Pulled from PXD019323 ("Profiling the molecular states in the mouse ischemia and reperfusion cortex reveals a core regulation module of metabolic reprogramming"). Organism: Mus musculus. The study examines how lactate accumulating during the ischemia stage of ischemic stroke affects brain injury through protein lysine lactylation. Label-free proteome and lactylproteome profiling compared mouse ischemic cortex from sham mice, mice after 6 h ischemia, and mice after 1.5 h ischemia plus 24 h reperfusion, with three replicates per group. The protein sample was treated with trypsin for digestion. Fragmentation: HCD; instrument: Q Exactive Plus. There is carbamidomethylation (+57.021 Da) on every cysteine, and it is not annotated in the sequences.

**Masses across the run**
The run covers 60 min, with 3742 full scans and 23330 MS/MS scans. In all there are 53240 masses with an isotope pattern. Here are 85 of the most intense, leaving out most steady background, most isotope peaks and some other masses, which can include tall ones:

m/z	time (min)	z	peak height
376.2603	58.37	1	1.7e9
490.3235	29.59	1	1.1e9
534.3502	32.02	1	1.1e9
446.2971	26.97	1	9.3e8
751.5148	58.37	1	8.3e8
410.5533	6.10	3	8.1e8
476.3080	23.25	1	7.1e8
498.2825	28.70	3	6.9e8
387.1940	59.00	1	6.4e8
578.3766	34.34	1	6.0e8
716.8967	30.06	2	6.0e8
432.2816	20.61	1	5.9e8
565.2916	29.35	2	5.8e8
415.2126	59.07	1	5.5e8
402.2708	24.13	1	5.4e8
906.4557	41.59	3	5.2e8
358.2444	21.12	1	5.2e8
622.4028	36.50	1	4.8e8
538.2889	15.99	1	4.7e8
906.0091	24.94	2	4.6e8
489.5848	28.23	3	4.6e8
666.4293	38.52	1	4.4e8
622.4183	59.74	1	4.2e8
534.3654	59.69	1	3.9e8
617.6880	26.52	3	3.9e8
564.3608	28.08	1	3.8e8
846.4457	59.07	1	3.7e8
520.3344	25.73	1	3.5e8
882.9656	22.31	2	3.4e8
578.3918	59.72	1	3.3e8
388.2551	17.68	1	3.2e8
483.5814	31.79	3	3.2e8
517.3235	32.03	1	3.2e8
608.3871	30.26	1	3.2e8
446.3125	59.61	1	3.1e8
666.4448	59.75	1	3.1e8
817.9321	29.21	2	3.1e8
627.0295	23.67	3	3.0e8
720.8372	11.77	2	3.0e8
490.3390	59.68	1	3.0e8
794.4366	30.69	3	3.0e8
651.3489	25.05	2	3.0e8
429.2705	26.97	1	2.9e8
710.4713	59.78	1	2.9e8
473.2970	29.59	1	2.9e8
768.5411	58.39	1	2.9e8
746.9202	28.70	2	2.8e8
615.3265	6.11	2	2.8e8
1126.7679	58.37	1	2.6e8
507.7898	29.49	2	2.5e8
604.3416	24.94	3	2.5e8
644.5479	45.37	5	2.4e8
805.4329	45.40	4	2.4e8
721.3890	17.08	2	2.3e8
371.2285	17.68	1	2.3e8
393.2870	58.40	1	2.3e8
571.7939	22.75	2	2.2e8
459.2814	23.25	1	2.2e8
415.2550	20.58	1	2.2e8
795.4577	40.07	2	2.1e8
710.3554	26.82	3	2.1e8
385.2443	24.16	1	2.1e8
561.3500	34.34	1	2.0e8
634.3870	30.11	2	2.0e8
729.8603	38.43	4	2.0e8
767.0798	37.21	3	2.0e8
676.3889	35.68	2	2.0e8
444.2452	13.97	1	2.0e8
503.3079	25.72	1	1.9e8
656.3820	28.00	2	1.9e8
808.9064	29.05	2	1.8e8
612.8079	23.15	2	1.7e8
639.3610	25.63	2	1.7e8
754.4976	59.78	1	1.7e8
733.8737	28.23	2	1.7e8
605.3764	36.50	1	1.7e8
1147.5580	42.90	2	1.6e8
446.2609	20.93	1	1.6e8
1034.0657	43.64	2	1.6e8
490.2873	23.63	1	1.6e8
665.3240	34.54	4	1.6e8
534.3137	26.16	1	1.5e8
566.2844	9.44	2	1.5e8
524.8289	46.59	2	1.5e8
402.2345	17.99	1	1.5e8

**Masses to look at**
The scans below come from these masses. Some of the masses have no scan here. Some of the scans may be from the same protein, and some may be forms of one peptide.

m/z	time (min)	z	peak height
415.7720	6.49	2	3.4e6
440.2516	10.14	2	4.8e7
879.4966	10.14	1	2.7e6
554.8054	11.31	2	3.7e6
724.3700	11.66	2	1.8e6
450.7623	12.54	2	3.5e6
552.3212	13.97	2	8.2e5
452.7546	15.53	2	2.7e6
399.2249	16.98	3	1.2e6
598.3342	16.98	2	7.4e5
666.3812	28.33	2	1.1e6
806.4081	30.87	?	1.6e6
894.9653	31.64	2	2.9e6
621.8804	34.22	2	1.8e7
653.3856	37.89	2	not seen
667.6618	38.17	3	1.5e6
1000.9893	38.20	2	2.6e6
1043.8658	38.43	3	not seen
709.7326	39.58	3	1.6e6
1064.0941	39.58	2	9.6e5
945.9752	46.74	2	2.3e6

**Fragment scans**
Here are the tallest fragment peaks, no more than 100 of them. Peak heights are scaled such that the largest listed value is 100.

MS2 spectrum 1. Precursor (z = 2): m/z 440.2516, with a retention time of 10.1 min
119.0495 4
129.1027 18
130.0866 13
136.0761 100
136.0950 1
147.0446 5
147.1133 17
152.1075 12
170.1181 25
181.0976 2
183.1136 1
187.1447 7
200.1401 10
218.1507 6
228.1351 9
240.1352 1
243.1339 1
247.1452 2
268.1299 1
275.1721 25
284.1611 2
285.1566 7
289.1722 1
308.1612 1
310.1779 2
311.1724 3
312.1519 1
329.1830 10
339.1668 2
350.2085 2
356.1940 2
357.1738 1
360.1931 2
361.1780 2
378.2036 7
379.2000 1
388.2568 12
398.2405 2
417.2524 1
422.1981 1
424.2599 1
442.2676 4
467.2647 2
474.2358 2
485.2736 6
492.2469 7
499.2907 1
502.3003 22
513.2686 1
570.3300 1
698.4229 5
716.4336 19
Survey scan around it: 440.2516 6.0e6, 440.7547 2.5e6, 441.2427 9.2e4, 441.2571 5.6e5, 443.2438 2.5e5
Suggested sequence: YK(hib)NIGAK
Confidence in the match: 0.90
Source protein: 60 kDa heat shock protein, mitochondrial (Hspd1, P63038)
Interpreted peaks:
y(1)-H2O 129.1027
y(1)-NH3 130.0866
imm(Y) 136.0761
y(1) 147.1133
y(2)-H2O 200.1401
y(2) 218.1507
int NI 228.1351
y(3) 275.1721
int NIG 285.1566
int K(hib)N 329.1830
a(2) 350.2085
int NIGA 356.1940
b(2)-H2O 360.1931
b(2)-NH3 361.1780
b(2) 378.2036
y(4) 388.2568
int K(hib)NI 442.2676
b(3)-H2O 474.2358
y(5)-NH3 485.2736
b(3) 492.2469
int K(hib)NIG 499.2907
y(5) 502.3003
y(6) 716.4336

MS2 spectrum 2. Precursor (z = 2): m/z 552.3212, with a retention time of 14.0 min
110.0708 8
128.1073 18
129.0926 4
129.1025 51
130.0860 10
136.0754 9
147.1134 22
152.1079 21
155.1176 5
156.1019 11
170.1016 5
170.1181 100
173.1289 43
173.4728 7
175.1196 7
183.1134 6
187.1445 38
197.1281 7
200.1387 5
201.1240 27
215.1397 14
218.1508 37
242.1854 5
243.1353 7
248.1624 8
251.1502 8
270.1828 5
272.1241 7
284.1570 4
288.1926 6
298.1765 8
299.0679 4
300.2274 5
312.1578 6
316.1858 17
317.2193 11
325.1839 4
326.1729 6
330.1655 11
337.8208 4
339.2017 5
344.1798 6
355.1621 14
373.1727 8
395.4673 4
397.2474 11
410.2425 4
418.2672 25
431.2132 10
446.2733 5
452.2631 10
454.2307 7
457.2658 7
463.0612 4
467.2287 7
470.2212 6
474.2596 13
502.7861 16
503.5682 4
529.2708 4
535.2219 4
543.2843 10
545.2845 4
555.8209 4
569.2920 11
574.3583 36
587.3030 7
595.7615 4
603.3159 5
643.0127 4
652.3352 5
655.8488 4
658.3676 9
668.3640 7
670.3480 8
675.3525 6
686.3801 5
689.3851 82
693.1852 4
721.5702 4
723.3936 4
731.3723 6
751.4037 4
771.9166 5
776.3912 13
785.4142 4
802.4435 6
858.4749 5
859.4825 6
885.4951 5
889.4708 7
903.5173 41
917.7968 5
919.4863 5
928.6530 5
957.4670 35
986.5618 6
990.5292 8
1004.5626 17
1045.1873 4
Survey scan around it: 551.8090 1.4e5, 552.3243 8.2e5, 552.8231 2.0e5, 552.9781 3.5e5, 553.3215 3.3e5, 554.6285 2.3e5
Suggested sequence: VTK(hib)DGVTVAK
Confidence in the match: 0.90
Source protein: 60 kDa heat shock protein, mitochondrial (Hspd1, P63038)
Interpreted peaks:
y(1)-H2O 129.1025
y(1)-NH3 130.0860
y(1) 147.1134
a(2) 173.1289
b(2)-H2O 183.1134
y(2)-H2O 200.1387
b(2) 201.1240
y(2) 218.1508
int DGV 272.1241
y(3) 317.2193
int DGVT 373.1727
b(3)-H2O 397.2474
y(4) 418.2672
int TK(hib)D 431.2132
y(8)(2+) 452.2631
y(9)(2+) 502.7861
b(5)-H2O 569.2920
y(6) 574.3583
b(5) 587.3030
b(6)-H2O 668.3640
b(6) 686.3801
y(7) 689.3851
y(8) 903.5173
y(9)-H2O 986.5618
y(9) 1004.5626

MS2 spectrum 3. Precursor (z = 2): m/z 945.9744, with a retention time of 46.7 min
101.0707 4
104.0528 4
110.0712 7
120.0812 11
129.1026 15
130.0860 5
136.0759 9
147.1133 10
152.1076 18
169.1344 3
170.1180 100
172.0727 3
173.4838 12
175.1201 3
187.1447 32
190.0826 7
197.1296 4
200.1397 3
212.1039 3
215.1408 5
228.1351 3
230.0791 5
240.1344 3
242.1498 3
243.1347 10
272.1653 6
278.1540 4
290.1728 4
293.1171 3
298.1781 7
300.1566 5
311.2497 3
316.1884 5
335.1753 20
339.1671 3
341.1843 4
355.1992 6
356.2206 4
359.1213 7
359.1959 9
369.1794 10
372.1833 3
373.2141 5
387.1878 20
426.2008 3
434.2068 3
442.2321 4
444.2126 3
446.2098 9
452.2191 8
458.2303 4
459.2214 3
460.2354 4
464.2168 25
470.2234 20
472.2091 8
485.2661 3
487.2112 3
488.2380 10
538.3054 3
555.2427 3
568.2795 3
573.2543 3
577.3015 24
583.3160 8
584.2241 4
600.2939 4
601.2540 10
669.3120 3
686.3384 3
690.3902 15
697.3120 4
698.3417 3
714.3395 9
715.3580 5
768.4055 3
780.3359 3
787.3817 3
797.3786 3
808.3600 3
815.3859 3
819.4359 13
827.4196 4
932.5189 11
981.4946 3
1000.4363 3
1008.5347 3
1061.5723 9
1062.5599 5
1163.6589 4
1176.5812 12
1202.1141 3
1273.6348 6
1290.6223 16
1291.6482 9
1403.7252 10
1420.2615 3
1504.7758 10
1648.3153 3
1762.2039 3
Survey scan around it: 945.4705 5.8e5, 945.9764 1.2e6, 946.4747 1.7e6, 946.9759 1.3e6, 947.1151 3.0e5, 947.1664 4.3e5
Suggested sequence: DGK(hib)TLNDELEIIEGMK
Confidence in the match: 0.90
Source protein: 60 kDa heat shock protein, mitochondrial (Hspd1, P63038)
Interpreted peaks:
imm(M) 104.0528
y(1)-H2O 129.1026
y(1)-NH3 130.0860
y(1) 147.1133
y(2) 278.1540
int IEG 300.1566
y(3) 335.1753
int LEI 356.2206
int NDE 359.1213
a(3) 359.1959
b(3)-H2O 369.1794
b(3) 387.1878
int TLND 444.2126
y(4)-H2O 446.2098
y(4) 464.2168
b(4)-H2O 470.2234
b(4) 488.2380
y(5) 577.3015
b(5)-H2O 583.3160
y(6) 690.3902
b(6)-NH3 698.3417
b(6) 715.3580
y(7) 819.4359
y(8) 932.5189
y(9) 1061.5723
y(10) 1176.5812
y(11) 1290.6223
y(12) 1403.7252
y(13) 1504.7758

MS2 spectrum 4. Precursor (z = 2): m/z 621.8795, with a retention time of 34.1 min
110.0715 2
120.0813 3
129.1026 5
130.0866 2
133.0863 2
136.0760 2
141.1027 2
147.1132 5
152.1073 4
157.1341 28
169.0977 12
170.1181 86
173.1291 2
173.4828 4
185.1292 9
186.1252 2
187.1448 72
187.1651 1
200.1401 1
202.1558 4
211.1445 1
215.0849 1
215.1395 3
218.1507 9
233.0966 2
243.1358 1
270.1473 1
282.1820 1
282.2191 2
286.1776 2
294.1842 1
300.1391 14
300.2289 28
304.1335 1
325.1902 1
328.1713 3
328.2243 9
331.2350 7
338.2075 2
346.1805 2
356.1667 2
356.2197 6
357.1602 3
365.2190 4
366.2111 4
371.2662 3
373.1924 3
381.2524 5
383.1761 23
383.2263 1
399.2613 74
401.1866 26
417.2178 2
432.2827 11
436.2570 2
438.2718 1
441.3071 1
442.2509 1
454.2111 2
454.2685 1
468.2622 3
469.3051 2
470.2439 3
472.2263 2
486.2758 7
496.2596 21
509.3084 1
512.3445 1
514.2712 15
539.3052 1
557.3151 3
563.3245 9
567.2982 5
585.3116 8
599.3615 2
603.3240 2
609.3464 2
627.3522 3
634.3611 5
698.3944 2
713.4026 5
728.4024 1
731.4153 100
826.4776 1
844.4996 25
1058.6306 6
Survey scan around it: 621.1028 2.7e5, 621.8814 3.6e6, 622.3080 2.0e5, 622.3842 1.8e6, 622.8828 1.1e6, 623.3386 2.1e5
Suggested sequence: ALK(hib)IPAMTIAK
Confidence in the match: 0.90
Source protein: 60 kDa heat shock protein, mitochondrial (Hspd1, P63038)
Interpreted peaks:
y(1)-H2O 129.1026
y(1)-NH3 130.0866
int PA-CO 141.1027
y(1) 147.1132
a(2) 157.1341
int PA 169.0977
b(2) 185.1292
int TI-CO 187.1448
y(2)-H2O 200.1401
int IP 211.1445
int MT-H2O 215.0849
int TI 215.1395
y(2) 218.1507
int MT 233.0966
int IPA 282.1820
int TIA 286.1776
int PAM 300.1391
int LK(hib)-CO 300.2289
int AMT 304.1335
int MTI-H2O 328.1713
int LK(hib) 328.2243
y(3) 331.2350
int MTI 346.1805
y(7)(2+) 366.2111
a(3) 371.2662
b(3)-H2O 381.2524
b(3) 399.2613
int PAMT 401.1866
int AMTI 417.2178
y(4) 432.2827
int LK(hib)I 441.3071
b(4) 512.3445
int PAMTI 514.2712
y(5) 563.3245
int PAMTIA 585.3116
y(6) 634.3611
y(7)-H2O 713.4026
y(7) 731.4153
y(8) 844.4996
y(9) 1058.6306

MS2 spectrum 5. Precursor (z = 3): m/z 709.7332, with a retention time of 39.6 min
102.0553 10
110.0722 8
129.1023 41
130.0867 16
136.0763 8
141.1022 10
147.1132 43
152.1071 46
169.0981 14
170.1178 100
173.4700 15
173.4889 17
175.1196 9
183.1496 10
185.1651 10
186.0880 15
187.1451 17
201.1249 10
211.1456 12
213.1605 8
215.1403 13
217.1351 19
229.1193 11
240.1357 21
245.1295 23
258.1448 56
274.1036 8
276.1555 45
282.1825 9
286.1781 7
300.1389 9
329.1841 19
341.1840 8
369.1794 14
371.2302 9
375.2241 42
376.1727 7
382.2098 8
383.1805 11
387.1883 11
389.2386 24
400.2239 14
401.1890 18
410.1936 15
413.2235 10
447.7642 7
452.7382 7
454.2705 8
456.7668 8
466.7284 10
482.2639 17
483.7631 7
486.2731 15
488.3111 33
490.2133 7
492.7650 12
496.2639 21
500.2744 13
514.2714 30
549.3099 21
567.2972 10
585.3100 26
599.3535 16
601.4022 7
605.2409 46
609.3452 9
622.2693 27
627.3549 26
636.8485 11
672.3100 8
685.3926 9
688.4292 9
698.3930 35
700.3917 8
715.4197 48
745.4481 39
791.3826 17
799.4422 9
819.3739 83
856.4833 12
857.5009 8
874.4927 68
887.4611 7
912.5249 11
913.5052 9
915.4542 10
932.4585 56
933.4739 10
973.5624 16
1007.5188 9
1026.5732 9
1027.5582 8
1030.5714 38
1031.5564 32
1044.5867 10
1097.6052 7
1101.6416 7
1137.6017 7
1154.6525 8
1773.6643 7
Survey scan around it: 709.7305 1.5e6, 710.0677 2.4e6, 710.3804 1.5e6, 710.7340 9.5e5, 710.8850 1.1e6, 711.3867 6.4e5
Suggested sequence: IPAMTIAK(hib)NAGVEGSLIVEK
Confidence in the match: 0.90
Source protein: 60 kDa heat shock protein, mitochondrial (Hspd1, P63038)
Interpreted peaks:
imm(E) 102.0553
y(1)-H2O 129.1023
y(1)-NH3 130.0867
y(1) 147.1132
a(2) 183.1496
b(2) 211.1456
y(2)-H2O 258.1448
int EGS 274.1036
y(2) 276.1555
b(3) 282.1825
int TIA 286.1781
int PAM 300.1389
int GSLI 371.2302
y(3) 375.2241
int EGSL 387.1883
int AK(hib)N 400.2239
int PAMT 401.1890
b(4) 413.2235
b(8)-H2O(2+) 447.7642
b(8)(2+) 456.7668
a(5) 486.2731
y(4) 488.3111
b(5)-H2O 496.2639
b(5) 514.2714
b(10)(2+) 549.3099
int PAMTIA 585.3100
y(5) 601.4022
b(6)-H2O 609.3452
b(6) 627.3549
y(6) 688.4292
b(7) 698.3930
y(7) 745.4481
y(8)-H2O 856.4833
y(8) 874.4927
b(8) 912.5249
y(9) 973.5624
b(9) 1026.5732
y(10) 1030.5714
b(10) 1097.6052
b(11)-NH3 1137.6017

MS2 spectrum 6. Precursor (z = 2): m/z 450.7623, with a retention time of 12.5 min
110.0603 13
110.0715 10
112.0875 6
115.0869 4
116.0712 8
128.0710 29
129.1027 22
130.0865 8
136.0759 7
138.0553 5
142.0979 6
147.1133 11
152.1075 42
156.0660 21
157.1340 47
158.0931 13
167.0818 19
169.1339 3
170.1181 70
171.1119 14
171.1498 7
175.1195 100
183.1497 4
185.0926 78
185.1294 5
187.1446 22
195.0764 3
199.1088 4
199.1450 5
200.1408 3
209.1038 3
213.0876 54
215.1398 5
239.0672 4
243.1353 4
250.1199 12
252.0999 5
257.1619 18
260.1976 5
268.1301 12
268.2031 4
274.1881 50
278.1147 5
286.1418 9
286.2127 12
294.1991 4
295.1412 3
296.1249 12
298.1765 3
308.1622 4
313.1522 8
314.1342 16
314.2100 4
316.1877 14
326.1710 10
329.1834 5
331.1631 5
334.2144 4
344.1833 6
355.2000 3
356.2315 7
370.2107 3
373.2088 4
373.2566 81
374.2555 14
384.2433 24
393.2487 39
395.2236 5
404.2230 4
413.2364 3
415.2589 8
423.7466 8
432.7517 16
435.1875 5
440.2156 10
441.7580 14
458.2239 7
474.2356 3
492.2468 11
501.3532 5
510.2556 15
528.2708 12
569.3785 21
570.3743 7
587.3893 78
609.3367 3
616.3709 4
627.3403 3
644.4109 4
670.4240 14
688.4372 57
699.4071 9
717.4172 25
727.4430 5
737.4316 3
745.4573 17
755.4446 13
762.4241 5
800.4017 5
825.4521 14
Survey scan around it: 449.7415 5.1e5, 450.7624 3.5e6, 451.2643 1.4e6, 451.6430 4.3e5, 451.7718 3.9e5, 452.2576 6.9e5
Suggested sequence: DPTK(hib)VVR
Confidence in the match: 0.90
Source protein: 60 kDa heat shock protein, mitochondrial (Hspd1, P63038)
Interpreted peaks:
imm(R-NH3) 112.0875
y(1)-NH3 158.0931
int PT-CO 171.1119
int VV-CO 171.1498
y(1) 175.1195
a(2) 185.0926
b(2)-H2O 195.0764
int PT 199.1088
int VV 199.1450
b(2) 213.0876
y(2)-NH3 257.1619
y(2) 274.1881
a(3) 286.1418
int K(hib)V-CO 286.2127
y(4)(2+) 294.1991
b(3)-H2O 296.1249
int TK(hib)-H2O 298.1765
b(3) 314.1342
int K(hib)V 314.2100
int TK(hib) 316.1877
y(3)-NH3 356.2315
y(3) 373.2566
y(6)-H2O(2+) 384.2433
y(6)(2+) 393.2487
int TK(hib)V 415.2589
precursor-H2O(2+) 441.7580
b(4)-H2O 510.2556
b(4) 528.2708
y(4)-H2O 569.3785
y(4) 587.3893
b(5) 627.3403
y(5)-H2O 670.4240
y(5) 688.4372

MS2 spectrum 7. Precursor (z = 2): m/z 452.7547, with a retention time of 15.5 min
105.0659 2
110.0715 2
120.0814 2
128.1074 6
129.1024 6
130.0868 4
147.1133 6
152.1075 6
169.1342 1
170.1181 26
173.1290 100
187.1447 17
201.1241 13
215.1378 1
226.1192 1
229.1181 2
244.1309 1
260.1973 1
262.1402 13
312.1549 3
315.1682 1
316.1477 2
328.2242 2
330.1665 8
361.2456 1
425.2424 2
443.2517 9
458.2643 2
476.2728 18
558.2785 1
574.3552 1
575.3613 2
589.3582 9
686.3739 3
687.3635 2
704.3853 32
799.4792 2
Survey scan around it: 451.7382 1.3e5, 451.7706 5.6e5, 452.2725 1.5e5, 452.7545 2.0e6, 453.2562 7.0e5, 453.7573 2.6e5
Suggested sequence: SIDLK(hib)DK
Confidence in the match: 0.90
Source protein: 60 kDa heat shock protein, mitochondrial (Hspd1, P63038) (or a close relative)
Interpreted peaks:
y(1)-H2O 129.1024
y(1)-NH3 130.0868
y(1) 147.1133
a(2) 173.1290
b(2) 201.1241
int ID 229.1181
y(2)-H2O 244.1309
y(2) 262.1402
b(3) 316.1477
int LK(hib) 328.2242
int K(hib)D 330.1665
int DLK(hib) 443.2517
y(3)-H2O 458.2643
y(3) 476.2728
int DLK(hib)D 558.2785
y(4) 589.3582
y(5)-H2O 686.3739
y(5)-NH3 687.3635
y(5) 704.3853

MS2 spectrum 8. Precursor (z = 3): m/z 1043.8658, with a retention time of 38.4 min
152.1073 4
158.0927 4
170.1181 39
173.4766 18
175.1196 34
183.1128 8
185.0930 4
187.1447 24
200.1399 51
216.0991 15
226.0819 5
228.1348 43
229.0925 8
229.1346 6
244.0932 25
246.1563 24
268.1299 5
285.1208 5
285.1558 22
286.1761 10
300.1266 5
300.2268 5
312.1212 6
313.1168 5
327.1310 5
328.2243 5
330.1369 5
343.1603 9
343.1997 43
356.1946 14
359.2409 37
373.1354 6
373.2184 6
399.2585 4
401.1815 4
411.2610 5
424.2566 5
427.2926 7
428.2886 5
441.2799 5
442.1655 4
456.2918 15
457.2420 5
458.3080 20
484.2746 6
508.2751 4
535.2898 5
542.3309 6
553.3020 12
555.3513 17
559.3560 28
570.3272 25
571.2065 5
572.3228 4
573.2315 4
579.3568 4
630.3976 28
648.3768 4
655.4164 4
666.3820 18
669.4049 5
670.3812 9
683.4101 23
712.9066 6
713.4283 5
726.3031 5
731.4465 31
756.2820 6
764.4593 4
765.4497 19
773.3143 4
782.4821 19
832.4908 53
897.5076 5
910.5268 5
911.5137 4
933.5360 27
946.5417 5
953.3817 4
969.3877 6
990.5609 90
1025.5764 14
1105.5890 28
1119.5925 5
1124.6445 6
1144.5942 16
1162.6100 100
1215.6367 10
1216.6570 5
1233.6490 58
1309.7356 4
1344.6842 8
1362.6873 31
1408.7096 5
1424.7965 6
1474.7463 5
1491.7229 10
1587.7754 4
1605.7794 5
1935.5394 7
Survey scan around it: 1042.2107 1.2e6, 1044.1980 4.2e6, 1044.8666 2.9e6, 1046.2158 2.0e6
Suggested sequence: NIGAK(hib)LVQDVANNTNEEAGDGTTTATVLAR
Confidence in the match: 0.90
Source protein: 60 kDa heat shock protein, mitochondrial (Hspd1, P63038)
Interpreted peaks:
y(1)-NH3 158.0927
y(1) 175.1196
a(2) 200.1399
int NT 216.0991
b(2) 228.1348
int NN 229.0925
int QD 244.0932
y(2) 246.1563
b(3)-NH3 268.1299
b(3) 285.1558
int AK(hib) 286.1761
int K(hib)L-CO 300.2268
int K(hib)L 328.2243
int VQD 343.1603
int GAK(hib) 343.1997
b(4) 356.1946
y(3) 359.2409
int NEE 373.1354
int AK(hib)L 399.2585
int ANNT 401.1815
int K(hib)LV 427.2926
y(4)-NH3 441.2799
y(4) 458.3080
y(5)-NH3 542.3309
y(11)(2+) 553.3020
int K(hib)LVQ 555.3513
y(5) 559.3560
b(5) 570.3272
y(6) 630.3976
a(6) 655.4164
b(6)-NH3 666.3820
b(6) 683.4101
y(7)-H2O 713.4283
y(7) 731.4465
b(7)-H2O 764.4593
b(7)-NH3 765.4497
b(7) 782.4821
y(8) 832.4908
b(8) 910.5268
y(9) 933.5360
y(10) 990.5609
b(9) 1025.5764
y(11) 1105.5890
b(10) 1124.6445
y(12)-H2O 1144.5942
y(12) 1162.6100
y(13)-H2O 1215.6367
y(13) 1233.6490
y(14)-H2O 1344.6842
y(14) 1362.6873
y(15) 1491.7229
y(16)-H2O 1587.7754
y(16) 1605.7794

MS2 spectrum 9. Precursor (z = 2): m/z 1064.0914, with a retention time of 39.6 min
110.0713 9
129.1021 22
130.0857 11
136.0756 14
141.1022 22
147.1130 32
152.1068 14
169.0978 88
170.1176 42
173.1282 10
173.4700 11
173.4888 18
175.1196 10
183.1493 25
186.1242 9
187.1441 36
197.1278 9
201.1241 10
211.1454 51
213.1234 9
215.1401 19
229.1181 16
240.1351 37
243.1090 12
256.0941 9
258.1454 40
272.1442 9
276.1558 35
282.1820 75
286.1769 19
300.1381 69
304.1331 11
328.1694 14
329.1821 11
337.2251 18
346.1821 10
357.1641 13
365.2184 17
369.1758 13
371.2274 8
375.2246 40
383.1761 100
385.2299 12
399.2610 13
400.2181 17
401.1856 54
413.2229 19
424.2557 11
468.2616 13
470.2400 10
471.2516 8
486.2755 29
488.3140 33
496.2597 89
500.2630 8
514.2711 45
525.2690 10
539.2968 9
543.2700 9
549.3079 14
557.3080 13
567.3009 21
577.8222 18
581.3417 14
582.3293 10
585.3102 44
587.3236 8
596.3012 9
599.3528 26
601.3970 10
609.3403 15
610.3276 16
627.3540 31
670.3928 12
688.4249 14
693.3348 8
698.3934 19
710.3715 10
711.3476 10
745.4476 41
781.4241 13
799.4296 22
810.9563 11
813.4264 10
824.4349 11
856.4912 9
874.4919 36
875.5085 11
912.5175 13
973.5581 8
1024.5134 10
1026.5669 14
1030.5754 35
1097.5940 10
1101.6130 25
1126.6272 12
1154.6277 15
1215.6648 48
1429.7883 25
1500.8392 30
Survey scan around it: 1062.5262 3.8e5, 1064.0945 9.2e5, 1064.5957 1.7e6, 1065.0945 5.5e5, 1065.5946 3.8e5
The same neutral mass as scan 5, at another charge and at about the same time. Recurring here: that scan's y(3), y(4), y(5), y(6), y(7), y(8), y(9) and y(10).
Suggested sequence: IPAMTIAK(hib)NAGVEGSLIVEK
Confidence in the match: 0.90
Source protein: 60 kDa heat shock protein, mitochondrial (Hspd1, P63038)
Interpreted peaks:
y(1)-H2O 129.1021
y(1)-NH3 130.0857
int PA-CO 141.1022
y(1) 147.1130
int PA 169.0978
int SL-CO 173.1282
a(2) 183.1493
int TI-CO 187.1441
int TI-H2O 197.1278
int SL 201.1241
b(2) 211.1454
int TI 215.1401
int VE 229.1181
int NAG 243.1090
y(2)-H2O 258.1454
y(2) 276.1558
b(3) 282.1820
int AK(hib) 286.1769
int PAM 300.1381
int AMT 304.1331
int MTI-H2O 328.1694
int K(hib)N 329.1821
int MTI 346.1821
int GSLI 371.2274
y(3) 375.2246
a(4) 385.2299
int IAK(hib) 399.2610
int AK(hib)N 400.2181
int PAMT 401.1856
b(4) 413.2229
a(5) 486.2755
y(4) 488.3140
b(5)-H2O 496.2597
b(5) 514.2711
b(10)(2+) 549.3079
b(11)(2+) 577.8222
int PAMTIA 585.3102
y(5) 601.3970
b(6)-H2O 609.3403
b(6) 627.3540
a(7) 670.3928
y(6) 688.4249
b(7) 698.3934
y(7) 745.4476
y(8) 874.4919
b(8) 912.5175
y(9) 973.5581
b(9) 1026.5669
y(10) 1030.5754
b(10) 1097.5940
y(11) 1101.6130
a(11) 1126.6272
b(11) 1154.6277
y(12) 1215.6648
y(13) 1429.7883
y(14) 1500.8392

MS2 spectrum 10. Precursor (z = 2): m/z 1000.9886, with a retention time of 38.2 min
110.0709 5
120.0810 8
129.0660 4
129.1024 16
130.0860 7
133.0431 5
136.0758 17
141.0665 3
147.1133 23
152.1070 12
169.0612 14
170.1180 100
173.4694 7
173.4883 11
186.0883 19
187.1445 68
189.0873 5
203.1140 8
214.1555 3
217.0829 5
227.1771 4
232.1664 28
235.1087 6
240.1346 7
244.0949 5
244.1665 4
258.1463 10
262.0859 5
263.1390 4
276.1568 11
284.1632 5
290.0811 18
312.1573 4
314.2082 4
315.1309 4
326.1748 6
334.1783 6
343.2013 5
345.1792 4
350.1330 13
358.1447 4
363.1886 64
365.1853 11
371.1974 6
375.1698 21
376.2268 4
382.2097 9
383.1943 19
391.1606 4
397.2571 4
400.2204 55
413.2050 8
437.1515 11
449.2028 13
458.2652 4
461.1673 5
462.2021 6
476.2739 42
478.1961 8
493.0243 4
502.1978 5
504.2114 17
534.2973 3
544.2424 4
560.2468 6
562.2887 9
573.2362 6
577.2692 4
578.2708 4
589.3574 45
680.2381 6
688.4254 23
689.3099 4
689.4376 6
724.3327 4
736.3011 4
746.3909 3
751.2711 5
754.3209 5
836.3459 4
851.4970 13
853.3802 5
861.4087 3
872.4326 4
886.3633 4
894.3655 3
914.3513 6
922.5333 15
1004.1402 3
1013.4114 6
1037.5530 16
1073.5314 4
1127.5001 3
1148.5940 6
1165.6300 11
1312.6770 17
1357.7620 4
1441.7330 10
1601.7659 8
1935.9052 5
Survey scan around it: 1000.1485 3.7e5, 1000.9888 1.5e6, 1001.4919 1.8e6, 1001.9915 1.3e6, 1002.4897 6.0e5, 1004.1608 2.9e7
Suggested sequence: GQK(hib)CEFQDAYVLLSEK
Confidence in the match: 0.90
Source protein: 60 kDa heat shock protein, mitochondrial (Hspd1, P63038)
Interpreted peaks:
imm(F) 120.0810
y(1)-H2O 129.1024
y(1)-NH3 130.0860
imm(C(cam)) 133.0431
imm(Y) 136.0758
y(1) 147.1133
b(2)-NH3 169.0612
b(2) 186.0883
int SE-CO 189.0873
int SE 217.0829
int LL 227.1771
int AY 235.1087
int QD 244.0949
y(2)-H2O 258.1463
int CE-CO 262.0859
int YV 263.1390
y(2) 276.1568
int CE 290.0811
int LLS 314.2082
int QDA 315.1309
int AYV 334.1783
int QK(hib) 343.2013
y(3)-H2O 345.1792
int DAY 350.1330
y(3) 363.1886
int K(hib)C 375.1698
int YVL 376.2268
b(3)-H2O 382.2097
b(3)-NH3 383.1943
int FQD 391.1606
b(3) 400.2204
int CEF 437.1515
int DAYV 449.2028
y(4)-H2O 458.2652
int FQDA 462.2021
y(4) 476.2739
int QDAY 478.1961
int K(hib)CE 504.2114
b(4) 560.2468
y(5) 589.3574
y(6) 688.4254
y(7) 851.4970
y(8) 922.5333
y(9) 1037.5530
y(10)-NH3 1148.5940
y(10) 1165.6300
y(11) 1312.6770
y(12) 1441.7330
y(13) 1601.7659

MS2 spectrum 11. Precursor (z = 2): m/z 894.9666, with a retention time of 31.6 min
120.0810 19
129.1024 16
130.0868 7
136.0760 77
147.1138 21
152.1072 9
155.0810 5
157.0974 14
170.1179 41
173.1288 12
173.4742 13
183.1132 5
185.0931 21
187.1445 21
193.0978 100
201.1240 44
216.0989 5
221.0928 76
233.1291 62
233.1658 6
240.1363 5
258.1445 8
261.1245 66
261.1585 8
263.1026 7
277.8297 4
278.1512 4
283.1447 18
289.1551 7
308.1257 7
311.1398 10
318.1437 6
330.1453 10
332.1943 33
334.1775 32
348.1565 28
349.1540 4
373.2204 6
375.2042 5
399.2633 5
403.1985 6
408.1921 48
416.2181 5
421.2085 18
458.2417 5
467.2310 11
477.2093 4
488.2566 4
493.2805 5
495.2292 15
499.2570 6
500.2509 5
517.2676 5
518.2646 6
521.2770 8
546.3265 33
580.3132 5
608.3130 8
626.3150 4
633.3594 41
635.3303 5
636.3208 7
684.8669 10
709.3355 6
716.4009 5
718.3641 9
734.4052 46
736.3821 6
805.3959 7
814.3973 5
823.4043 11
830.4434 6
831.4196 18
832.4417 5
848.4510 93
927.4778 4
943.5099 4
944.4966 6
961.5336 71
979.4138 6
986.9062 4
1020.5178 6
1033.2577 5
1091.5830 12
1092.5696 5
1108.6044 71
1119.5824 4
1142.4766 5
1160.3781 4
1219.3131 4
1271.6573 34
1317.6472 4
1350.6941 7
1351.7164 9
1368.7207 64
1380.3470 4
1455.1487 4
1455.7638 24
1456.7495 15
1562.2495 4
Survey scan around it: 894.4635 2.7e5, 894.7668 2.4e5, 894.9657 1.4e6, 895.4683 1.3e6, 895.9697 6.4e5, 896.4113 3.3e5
Suggested sequence: GYISPYFINTSK(hib)GQK
Confidence in the match: 0.90
Source protein: 60 kDa heat shock protein, mitochondrial (Hspd1, P63038)
Interpreted peaks:
imm(F) 120.0810
y(1)-H2O 129.1024
y(1)-NH3 130.0868
imm(Y) 136.0760
y(1) 147.1138
int SP-CO 157.0974
int IS-CO 173.1288
int IS-H2O 183.1132
int SP 185.0931
a(2) 193.0978
int IS 201.1240
int NT 216.0989
b(2) 221.0928
int PY-CO 233.1291
int FI-CO 233.1658
y(2)-NH3 258.1445
int PY 261.1245
int FI 261.1585
int YF-CO 283.1447
int YF 311.1398
int SPY-H2O 330.1453
y(3) 332.1943
b(3) 334.1775
int SPY 348.1565
int FIN 375.2042
b(4)-H2O 403.1985
int PYF 408.1921
y(7)-NH3(2+) 416.2181
b(4) 421.2085
int SPYF 495.2292
b(5)-H2O 500.2509
int NTSK(hib) 517.2676
b(5) 518.2646
int PYFI 521.2770
y(4) 546.3265
y(5) 633.3594
y(11)(2+) 684.8669
y(6)-H2O 716.4009
y(6) 734.4052
y(7)-H2O 830.4434
y(7)-NH3 831.4196
y(7) 848.4510
y(8) 961.5336
y(9)-NH3 1091.5830
y(9) 1108.6044
y(10) 1271.6573
y(11) 1368.7207
y(12) 1455.7638

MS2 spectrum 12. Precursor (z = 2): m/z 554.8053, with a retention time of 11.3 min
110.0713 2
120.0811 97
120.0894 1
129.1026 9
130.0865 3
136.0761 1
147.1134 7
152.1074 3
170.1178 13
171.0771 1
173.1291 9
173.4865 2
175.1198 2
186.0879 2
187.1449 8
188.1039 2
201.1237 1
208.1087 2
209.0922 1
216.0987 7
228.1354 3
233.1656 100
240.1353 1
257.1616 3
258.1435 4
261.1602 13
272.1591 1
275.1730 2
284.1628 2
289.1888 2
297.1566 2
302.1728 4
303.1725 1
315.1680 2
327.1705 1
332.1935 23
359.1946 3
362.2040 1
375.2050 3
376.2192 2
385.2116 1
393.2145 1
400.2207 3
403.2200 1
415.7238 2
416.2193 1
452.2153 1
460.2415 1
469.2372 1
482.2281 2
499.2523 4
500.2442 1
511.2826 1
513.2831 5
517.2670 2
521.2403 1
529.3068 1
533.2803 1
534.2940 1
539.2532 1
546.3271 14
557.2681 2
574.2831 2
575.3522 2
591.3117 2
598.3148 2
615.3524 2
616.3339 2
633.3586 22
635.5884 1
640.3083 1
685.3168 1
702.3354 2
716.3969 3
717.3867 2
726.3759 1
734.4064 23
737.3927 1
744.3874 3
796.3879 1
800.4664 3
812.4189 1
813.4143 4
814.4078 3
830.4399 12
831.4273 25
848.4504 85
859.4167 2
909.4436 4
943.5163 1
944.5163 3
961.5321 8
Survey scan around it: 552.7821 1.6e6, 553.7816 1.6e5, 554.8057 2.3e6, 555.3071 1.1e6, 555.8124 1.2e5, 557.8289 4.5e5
Relative to scan 11, the neutral mass is about 680.32 Da lighter. Recurring here: scan 11's y(1), y(3), y(4), y(5), y(6), y(7) and y(8).
Suggested sequence: FINTSK(hib)GQK
Confidence in the match: 0.90
Source protein: 60 kDa heat shock protein, mitochondrial (Hspd1, P63038)
Interpreted peaks:
imm(F) 120.0811
y(1)-H2O 129.1026
y(1)-NH3 130.0865
y(1) 147.1134
int GQ 186.0879
int NT-CO 188.1039
int NT 216.0987
int IN 228.1354
a(2) 233.1656
y(2)-H2O 257.1616
y(2)-NH3 258.1435
b(2) 261.1602
int K(hib)G 272.1591
y(2) 275.1730
int SK(hib)-H2O 284.1628
int SK(hib) 302.1728
y(3)-NH3 315.1680
y(3) 332.1935
y(6)-NH3(2+) 359.1946
b(3) 375.2050
int TSK(hib)-H2O 385.2116
int K(hib)GQ 400.2207
int TSK(hib) 403.2200
y(7)-H2O(2+) 415.7238
y(7)-NH3(2+) 416.2193
int TSK(hib)G 460.2415
int NTSK(hib) 517.2670
y(4) 546.3271
y(5)-H2O 615.3524
y(5)-NH3 616.3339
y(5) 633.3586
y(6)-H2O 716.3969
y(6)-NH3 717.3867
y(6) 734.4064
y(7)-H2O 830.4399
y(7)-NH3 831.4273
y(7) 848.4504
y(8)-H2O 943.5163
y(8)-NH3 944.5163
y(8) 961.5321

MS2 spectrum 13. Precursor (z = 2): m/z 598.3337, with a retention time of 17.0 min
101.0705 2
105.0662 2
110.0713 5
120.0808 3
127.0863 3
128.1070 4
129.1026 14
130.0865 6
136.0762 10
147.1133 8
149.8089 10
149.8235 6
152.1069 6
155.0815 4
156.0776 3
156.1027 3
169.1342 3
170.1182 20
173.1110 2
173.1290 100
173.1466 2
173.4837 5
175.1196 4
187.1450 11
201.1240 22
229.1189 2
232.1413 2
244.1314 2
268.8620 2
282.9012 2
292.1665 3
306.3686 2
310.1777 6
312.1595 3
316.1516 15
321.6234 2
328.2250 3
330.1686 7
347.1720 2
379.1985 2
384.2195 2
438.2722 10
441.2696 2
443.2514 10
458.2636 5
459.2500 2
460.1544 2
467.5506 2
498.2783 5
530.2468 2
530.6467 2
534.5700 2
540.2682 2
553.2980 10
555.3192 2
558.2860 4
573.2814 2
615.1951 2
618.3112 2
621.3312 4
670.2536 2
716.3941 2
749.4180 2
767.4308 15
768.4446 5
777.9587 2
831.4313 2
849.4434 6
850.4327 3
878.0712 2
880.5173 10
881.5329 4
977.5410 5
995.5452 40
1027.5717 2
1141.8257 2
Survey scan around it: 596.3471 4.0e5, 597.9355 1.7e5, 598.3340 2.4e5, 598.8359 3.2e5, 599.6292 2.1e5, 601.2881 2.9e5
Against scan 7, this peptide measures about 291.16 Da heavier. Recurring here: scan 7's b(2), b(3) and y(1). Moved by the same mass: scan 7's y(2) to 553.2980 (y(4) here), y(3) to 767.4308 (y(5) here), y(4) to 880.5173 (y(6) here), y(5) to 995.5452 (y(7) here).
Suggested sequence: SIDLK(hib)DKYK
Confidence in the match: 0.90
Source protein: 60 kDa heat shock protein, mitochondrial (Hspd1, P63038)
Interpreted peaks:
y(1)-H2O 129.1026
y(1)-NH3 130.0865
imm(Y) 136.0762
y(1) 147.1133
a(2) 173.1290
b(2) 201.1240
int ID 229.1189
int DK 244.1314
y(2)-H2O 292.1665
y(2) 310.1777
b(3) 316.1516
int LK(hib) 328.2250
int K(hib)D 330.1686
y(5)(2+) 384.2195
y(3) 438.2722
int DLK(hib) 443.2514
int K(hib)DK 458.2636
y(7)(2+) 498.2783
y(4) 553.2980
y(5)-H2O 749.4180
y(5) 767.4308
y(6) 880.5173
y(7)-H2O 977.5410
y(7) 995.5452

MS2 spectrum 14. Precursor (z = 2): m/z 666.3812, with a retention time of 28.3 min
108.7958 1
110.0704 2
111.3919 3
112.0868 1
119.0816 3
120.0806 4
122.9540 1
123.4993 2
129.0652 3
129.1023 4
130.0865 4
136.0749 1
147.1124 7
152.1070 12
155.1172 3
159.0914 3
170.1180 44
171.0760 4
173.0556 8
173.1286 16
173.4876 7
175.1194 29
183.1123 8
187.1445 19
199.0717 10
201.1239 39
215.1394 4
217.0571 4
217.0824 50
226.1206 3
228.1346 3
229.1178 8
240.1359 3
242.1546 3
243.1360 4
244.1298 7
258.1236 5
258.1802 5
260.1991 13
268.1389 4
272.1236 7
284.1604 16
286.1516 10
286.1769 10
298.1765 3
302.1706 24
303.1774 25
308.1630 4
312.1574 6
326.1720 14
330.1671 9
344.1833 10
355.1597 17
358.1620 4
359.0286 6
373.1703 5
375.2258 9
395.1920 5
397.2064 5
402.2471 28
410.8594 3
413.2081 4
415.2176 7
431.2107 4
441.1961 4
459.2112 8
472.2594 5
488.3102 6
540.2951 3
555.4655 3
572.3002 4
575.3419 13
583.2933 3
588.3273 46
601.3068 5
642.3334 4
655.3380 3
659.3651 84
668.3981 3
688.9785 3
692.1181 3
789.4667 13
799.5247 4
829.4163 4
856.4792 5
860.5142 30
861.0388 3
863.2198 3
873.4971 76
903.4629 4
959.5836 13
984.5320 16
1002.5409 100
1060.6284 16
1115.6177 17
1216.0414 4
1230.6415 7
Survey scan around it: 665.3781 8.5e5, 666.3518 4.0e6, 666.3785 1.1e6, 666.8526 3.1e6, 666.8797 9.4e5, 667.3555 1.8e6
Suggested sequence: DGVTVAK(hib)SIDLK
Confidence in the match: 0.90
Source protein: 60 kDa heat shock protein, mitochondrial (Hspd1, P63038)
Interpreted peaks:
y(1)-H2O 129.1023
y(1)-NH3 130.0865
y(1) 147.1124
b(2) 173.0556
a(3) 244.1298
y(2) 260.1991
b(3) 272.1236
b(4)-H2O 355.1597
b(4) 373.1703
y(3) 375.2258
y(4) 488.3102
y(5) 575.3419
y(6) 789.4667
y(7) 860.5142
y(8) 959.5836
y(9) 1060.6284

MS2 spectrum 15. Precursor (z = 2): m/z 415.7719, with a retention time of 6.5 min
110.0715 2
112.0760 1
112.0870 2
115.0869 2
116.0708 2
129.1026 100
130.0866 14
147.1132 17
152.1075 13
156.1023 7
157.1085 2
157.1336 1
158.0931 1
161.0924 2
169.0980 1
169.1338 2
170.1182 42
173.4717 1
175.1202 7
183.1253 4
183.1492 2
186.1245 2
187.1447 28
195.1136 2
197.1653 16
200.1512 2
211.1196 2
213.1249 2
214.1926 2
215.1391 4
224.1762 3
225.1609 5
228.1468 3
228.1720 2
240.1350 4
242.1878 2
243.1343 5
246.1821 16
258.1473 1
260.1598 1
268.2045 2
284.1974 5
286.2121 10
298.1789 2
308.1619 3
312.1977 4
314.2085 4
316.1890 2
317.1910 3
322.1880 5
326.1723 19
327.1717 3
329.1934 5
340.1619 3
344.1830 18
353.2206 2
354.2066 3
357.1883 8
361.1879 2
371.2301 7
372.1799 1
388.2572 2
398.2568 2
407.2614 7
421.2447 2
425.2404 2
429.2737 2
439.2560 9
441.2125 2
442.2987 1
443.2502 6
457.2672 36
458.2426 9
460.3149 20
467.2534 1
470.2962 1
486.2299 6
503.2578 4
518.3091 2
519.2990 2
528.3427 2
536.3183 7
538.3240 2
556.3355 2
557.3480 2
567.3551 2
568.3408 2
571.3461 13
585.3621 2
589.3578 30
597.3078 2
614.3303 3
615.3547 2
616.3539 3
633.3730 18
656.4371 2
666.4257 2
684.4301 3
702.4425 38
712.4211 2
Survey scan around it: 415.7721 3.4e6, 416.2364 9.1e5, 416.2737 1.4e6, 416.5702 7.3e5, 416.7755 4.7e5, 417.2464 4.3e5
Suggested sequence: no confident match

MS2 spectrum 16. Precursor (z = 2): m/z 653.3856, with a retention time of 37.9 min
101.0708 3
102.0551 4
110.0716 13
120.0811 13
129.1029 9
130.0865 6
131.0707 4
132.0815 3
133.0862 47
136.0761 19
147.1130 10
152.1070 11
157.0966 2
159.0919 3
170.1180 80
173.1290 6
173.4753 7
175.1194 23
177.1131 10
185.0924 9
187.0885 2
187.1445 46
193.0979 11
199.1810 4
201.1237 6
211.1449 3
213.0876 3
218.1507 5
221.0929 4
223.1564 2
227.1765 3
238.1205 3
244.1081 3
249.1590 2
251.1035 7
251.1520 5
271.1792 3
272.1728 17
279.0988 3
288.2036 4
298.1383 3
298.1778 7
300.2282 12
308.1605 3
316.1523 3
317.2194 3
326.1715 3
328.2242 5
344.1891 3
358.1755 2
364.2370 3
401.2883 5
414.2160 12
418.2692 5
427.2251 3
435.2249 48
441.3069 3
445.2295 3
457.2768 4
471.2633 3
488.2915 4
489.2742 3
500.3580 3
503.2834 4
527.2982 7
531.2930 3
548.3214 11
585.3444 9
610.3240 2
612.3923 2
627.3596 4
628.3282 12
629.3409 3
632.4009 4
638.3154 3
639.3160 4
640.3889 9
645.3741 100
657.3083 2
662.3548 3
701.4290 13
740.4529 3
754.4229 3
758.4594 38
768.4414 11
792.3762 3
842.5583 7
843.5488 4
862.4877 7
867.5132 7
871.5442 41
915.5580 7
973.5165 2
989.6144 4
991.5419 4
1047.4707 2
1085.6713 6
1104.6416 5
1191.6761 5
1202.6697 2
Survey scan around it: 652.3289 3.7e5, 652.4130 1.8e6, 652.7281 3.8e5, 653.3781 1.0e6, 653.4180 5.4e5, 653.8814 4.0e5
Suggested sequence: GYK(hib)LLPPYLR
Confidence in the match: 0.90
Source protein: Nicotinamide phosphoribosyltransferase (Nampt, Q99KQ4)
Interpreted peaks:
imm(Y) 136.0761
y(1) 175.1194
a(2) 193.0979
b(2) 221.0929
y(2)-NH3 271.1792
y(2) 288.2036
int PPY 358.1755
b(3) 435.2249
int K(hib)LL 441.3069
int LPPY 471.2633
y(4)-NH3 531.2930
y(4) 548.3214
y(5) 645.3741
y(7) 871.5442
y(8) 1085.6713

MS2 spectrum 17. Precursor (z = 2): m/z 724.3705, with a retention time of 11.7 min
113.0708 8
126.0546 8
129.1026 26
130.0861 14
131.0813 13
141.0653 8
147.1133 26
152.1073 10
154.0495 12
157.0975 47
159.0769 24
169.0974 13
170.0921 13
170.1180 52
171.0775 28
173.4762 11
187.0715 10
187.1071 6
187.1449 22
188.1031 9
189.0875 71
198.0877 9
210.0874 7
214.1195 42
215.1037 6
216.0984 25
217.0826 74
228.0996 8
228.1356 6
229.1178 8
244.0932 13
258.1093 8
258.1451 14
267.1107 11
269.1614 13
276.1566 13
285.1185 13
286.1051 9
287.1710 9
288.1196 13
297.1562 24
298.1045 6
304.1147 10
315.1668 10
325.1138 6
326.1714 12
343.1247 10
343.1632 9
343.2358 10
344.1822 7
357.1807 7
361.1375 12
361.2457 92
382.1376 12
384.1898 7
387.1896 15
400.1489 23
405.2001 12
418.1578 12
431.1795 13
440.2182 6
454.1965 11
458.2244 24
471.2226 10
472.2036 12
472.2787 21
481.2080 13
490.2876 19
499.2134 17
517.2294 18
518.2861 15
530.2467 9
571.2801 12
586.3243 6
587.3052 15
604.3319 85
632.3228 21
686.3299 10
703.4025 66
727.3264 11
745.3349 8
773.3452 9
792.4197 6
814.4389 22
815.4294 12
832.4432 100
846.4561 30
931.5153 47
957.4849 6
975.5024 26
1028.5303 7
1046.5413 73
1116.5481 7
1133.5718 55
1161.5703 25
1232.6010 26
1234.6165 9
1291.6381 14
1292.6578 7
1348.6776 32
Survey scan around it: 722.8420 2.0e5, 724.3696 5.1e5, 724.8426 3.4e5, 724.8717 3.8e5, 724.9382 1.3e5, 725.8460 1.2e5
Suggested sequence: VGGTSDVEVNEK(hib)K
Confidence in the match: 0.90
Source protein: 60 kDa heat shock protein, mitochondrial (Hspd1, P63038)
Interpreted peaks:
a(2) 129.1026
y(1)-NH3 130.0861
int GT-CO 131.0813
int GT-H2O 141.0653
y(1) 147.1133
b(2) 157.0975
int GT 159.0769
int TS-H2O 171.0775
int DV-CO 187.1071
int TS 189.0875
int GGT-H2O 198.0877
b(3) 214.1195
int DV 215.1037
int GGT 216.0984
int VE 229.1178
int NE 244.0932
int TSD-H2O 286.1051
a(4) 287.1710
b(4)-H2O 297.1562
int TSD 304.1147
b(4) 315.1668
int EK(hib)-H2O 326.1714
int EVN 343.1632
y(2)-H2O 343.2358
int EK(hib) 344.1822
int GTSD 361.1375
y(2) 361.2457
b(5)-H2O 384.1898
int SDVE 431.1795
int NEK(hib)-H2O 440.2182
int NEK(hib) 458.2244
int EVNE 472.2036
y(3)-H2O 472.2787
y(3) 490.2876
b(6)-H2O 499.2134
b(6) 517.2294
y(4)-H2O 586.3243
y(4)-NH3 587.3052
y(4) 604.3319
y(5) 703.4025
b(8)-H2O 727.3264
b(8) 745.3349
y(6)-H2O 814.4389
y(6) 832.4432
y(7) 931.5153
y(8)-H2O 1028.5303
y(8) 1046.5413
y(9)-NH3 1116.5481
y(9) 1133.5718
y(10) 1234.6165
y(11) 1291.6381

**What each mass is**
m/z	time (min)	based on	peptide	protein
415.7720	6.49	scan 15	no label	-
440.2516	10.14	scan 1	YK(hib)NIGAK	Hspd1
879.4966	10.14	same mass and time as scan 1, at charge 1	YK(hib)NIGAK	Hspd1
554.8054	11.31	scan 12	FINTSK(hib)GQK	Hspd1
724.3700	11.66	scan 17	VGGTSDVEVNEK(hib)K	Hspd1
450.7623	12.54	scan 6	DPTK(hib)VVR	Hspd1
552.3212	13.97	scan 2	VTK(hib)DGVTVAK	Hspd1
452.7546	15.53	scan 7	SIDLK(hib)DK	Hspd1 (or a close relative)
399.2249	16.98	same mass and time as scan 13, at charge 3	SIDLK(hib)DKYK	Hspd1
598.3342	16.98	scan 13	SIDLK(hib)DKYK	Hspd1
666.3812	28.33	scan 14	DGVTVAK(hib)SIDLK	Hspd1
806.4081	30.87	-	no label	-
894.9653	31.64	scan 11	GYISPYFINTSK(hib)GQK	Hspd1
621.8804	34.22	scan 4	ALK(hib)IPAMTIAK	Hspd1
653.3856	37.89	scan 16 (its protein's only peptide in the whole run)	GYK(hib)LLPPYLR	Nampt (rests on one peptide)
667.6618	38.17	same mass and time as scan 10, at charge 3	GQK(hib)CEFQDAYVLLSEK	Hspd1
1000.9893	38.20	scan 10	GQK(hib)CEFQDAYVLLSEK	Hspd1
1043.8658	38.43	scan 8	NIGAK(hib)LVQDVANNTNEEAGDGTTTATVLAR	Hspd1
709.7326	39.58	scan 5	IPAMTIAK(hib)NAGVEGSLIVEK	Hspd1
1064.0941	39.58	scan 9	IPAMTIAK(hib)NAGVEGSLIVEK	Hspd1
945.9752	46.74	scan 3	DGK(hib)TLNDELEIIEGMK	Hspd1

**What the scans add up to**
- Scans 1, 2, 3, 4, 5, 6, 7, 8, 9, 10, 11, 12, 13, 14 and 17: 14 peptides of 60 kDa heat shock protein, mitochondrial (Hspd1, P63038). These scans cover residues 73-121, 203-218, 222-249, 406-418, 471-493 and 520-526 of its 573 residues. 1 of the peptides could also come from a close relative.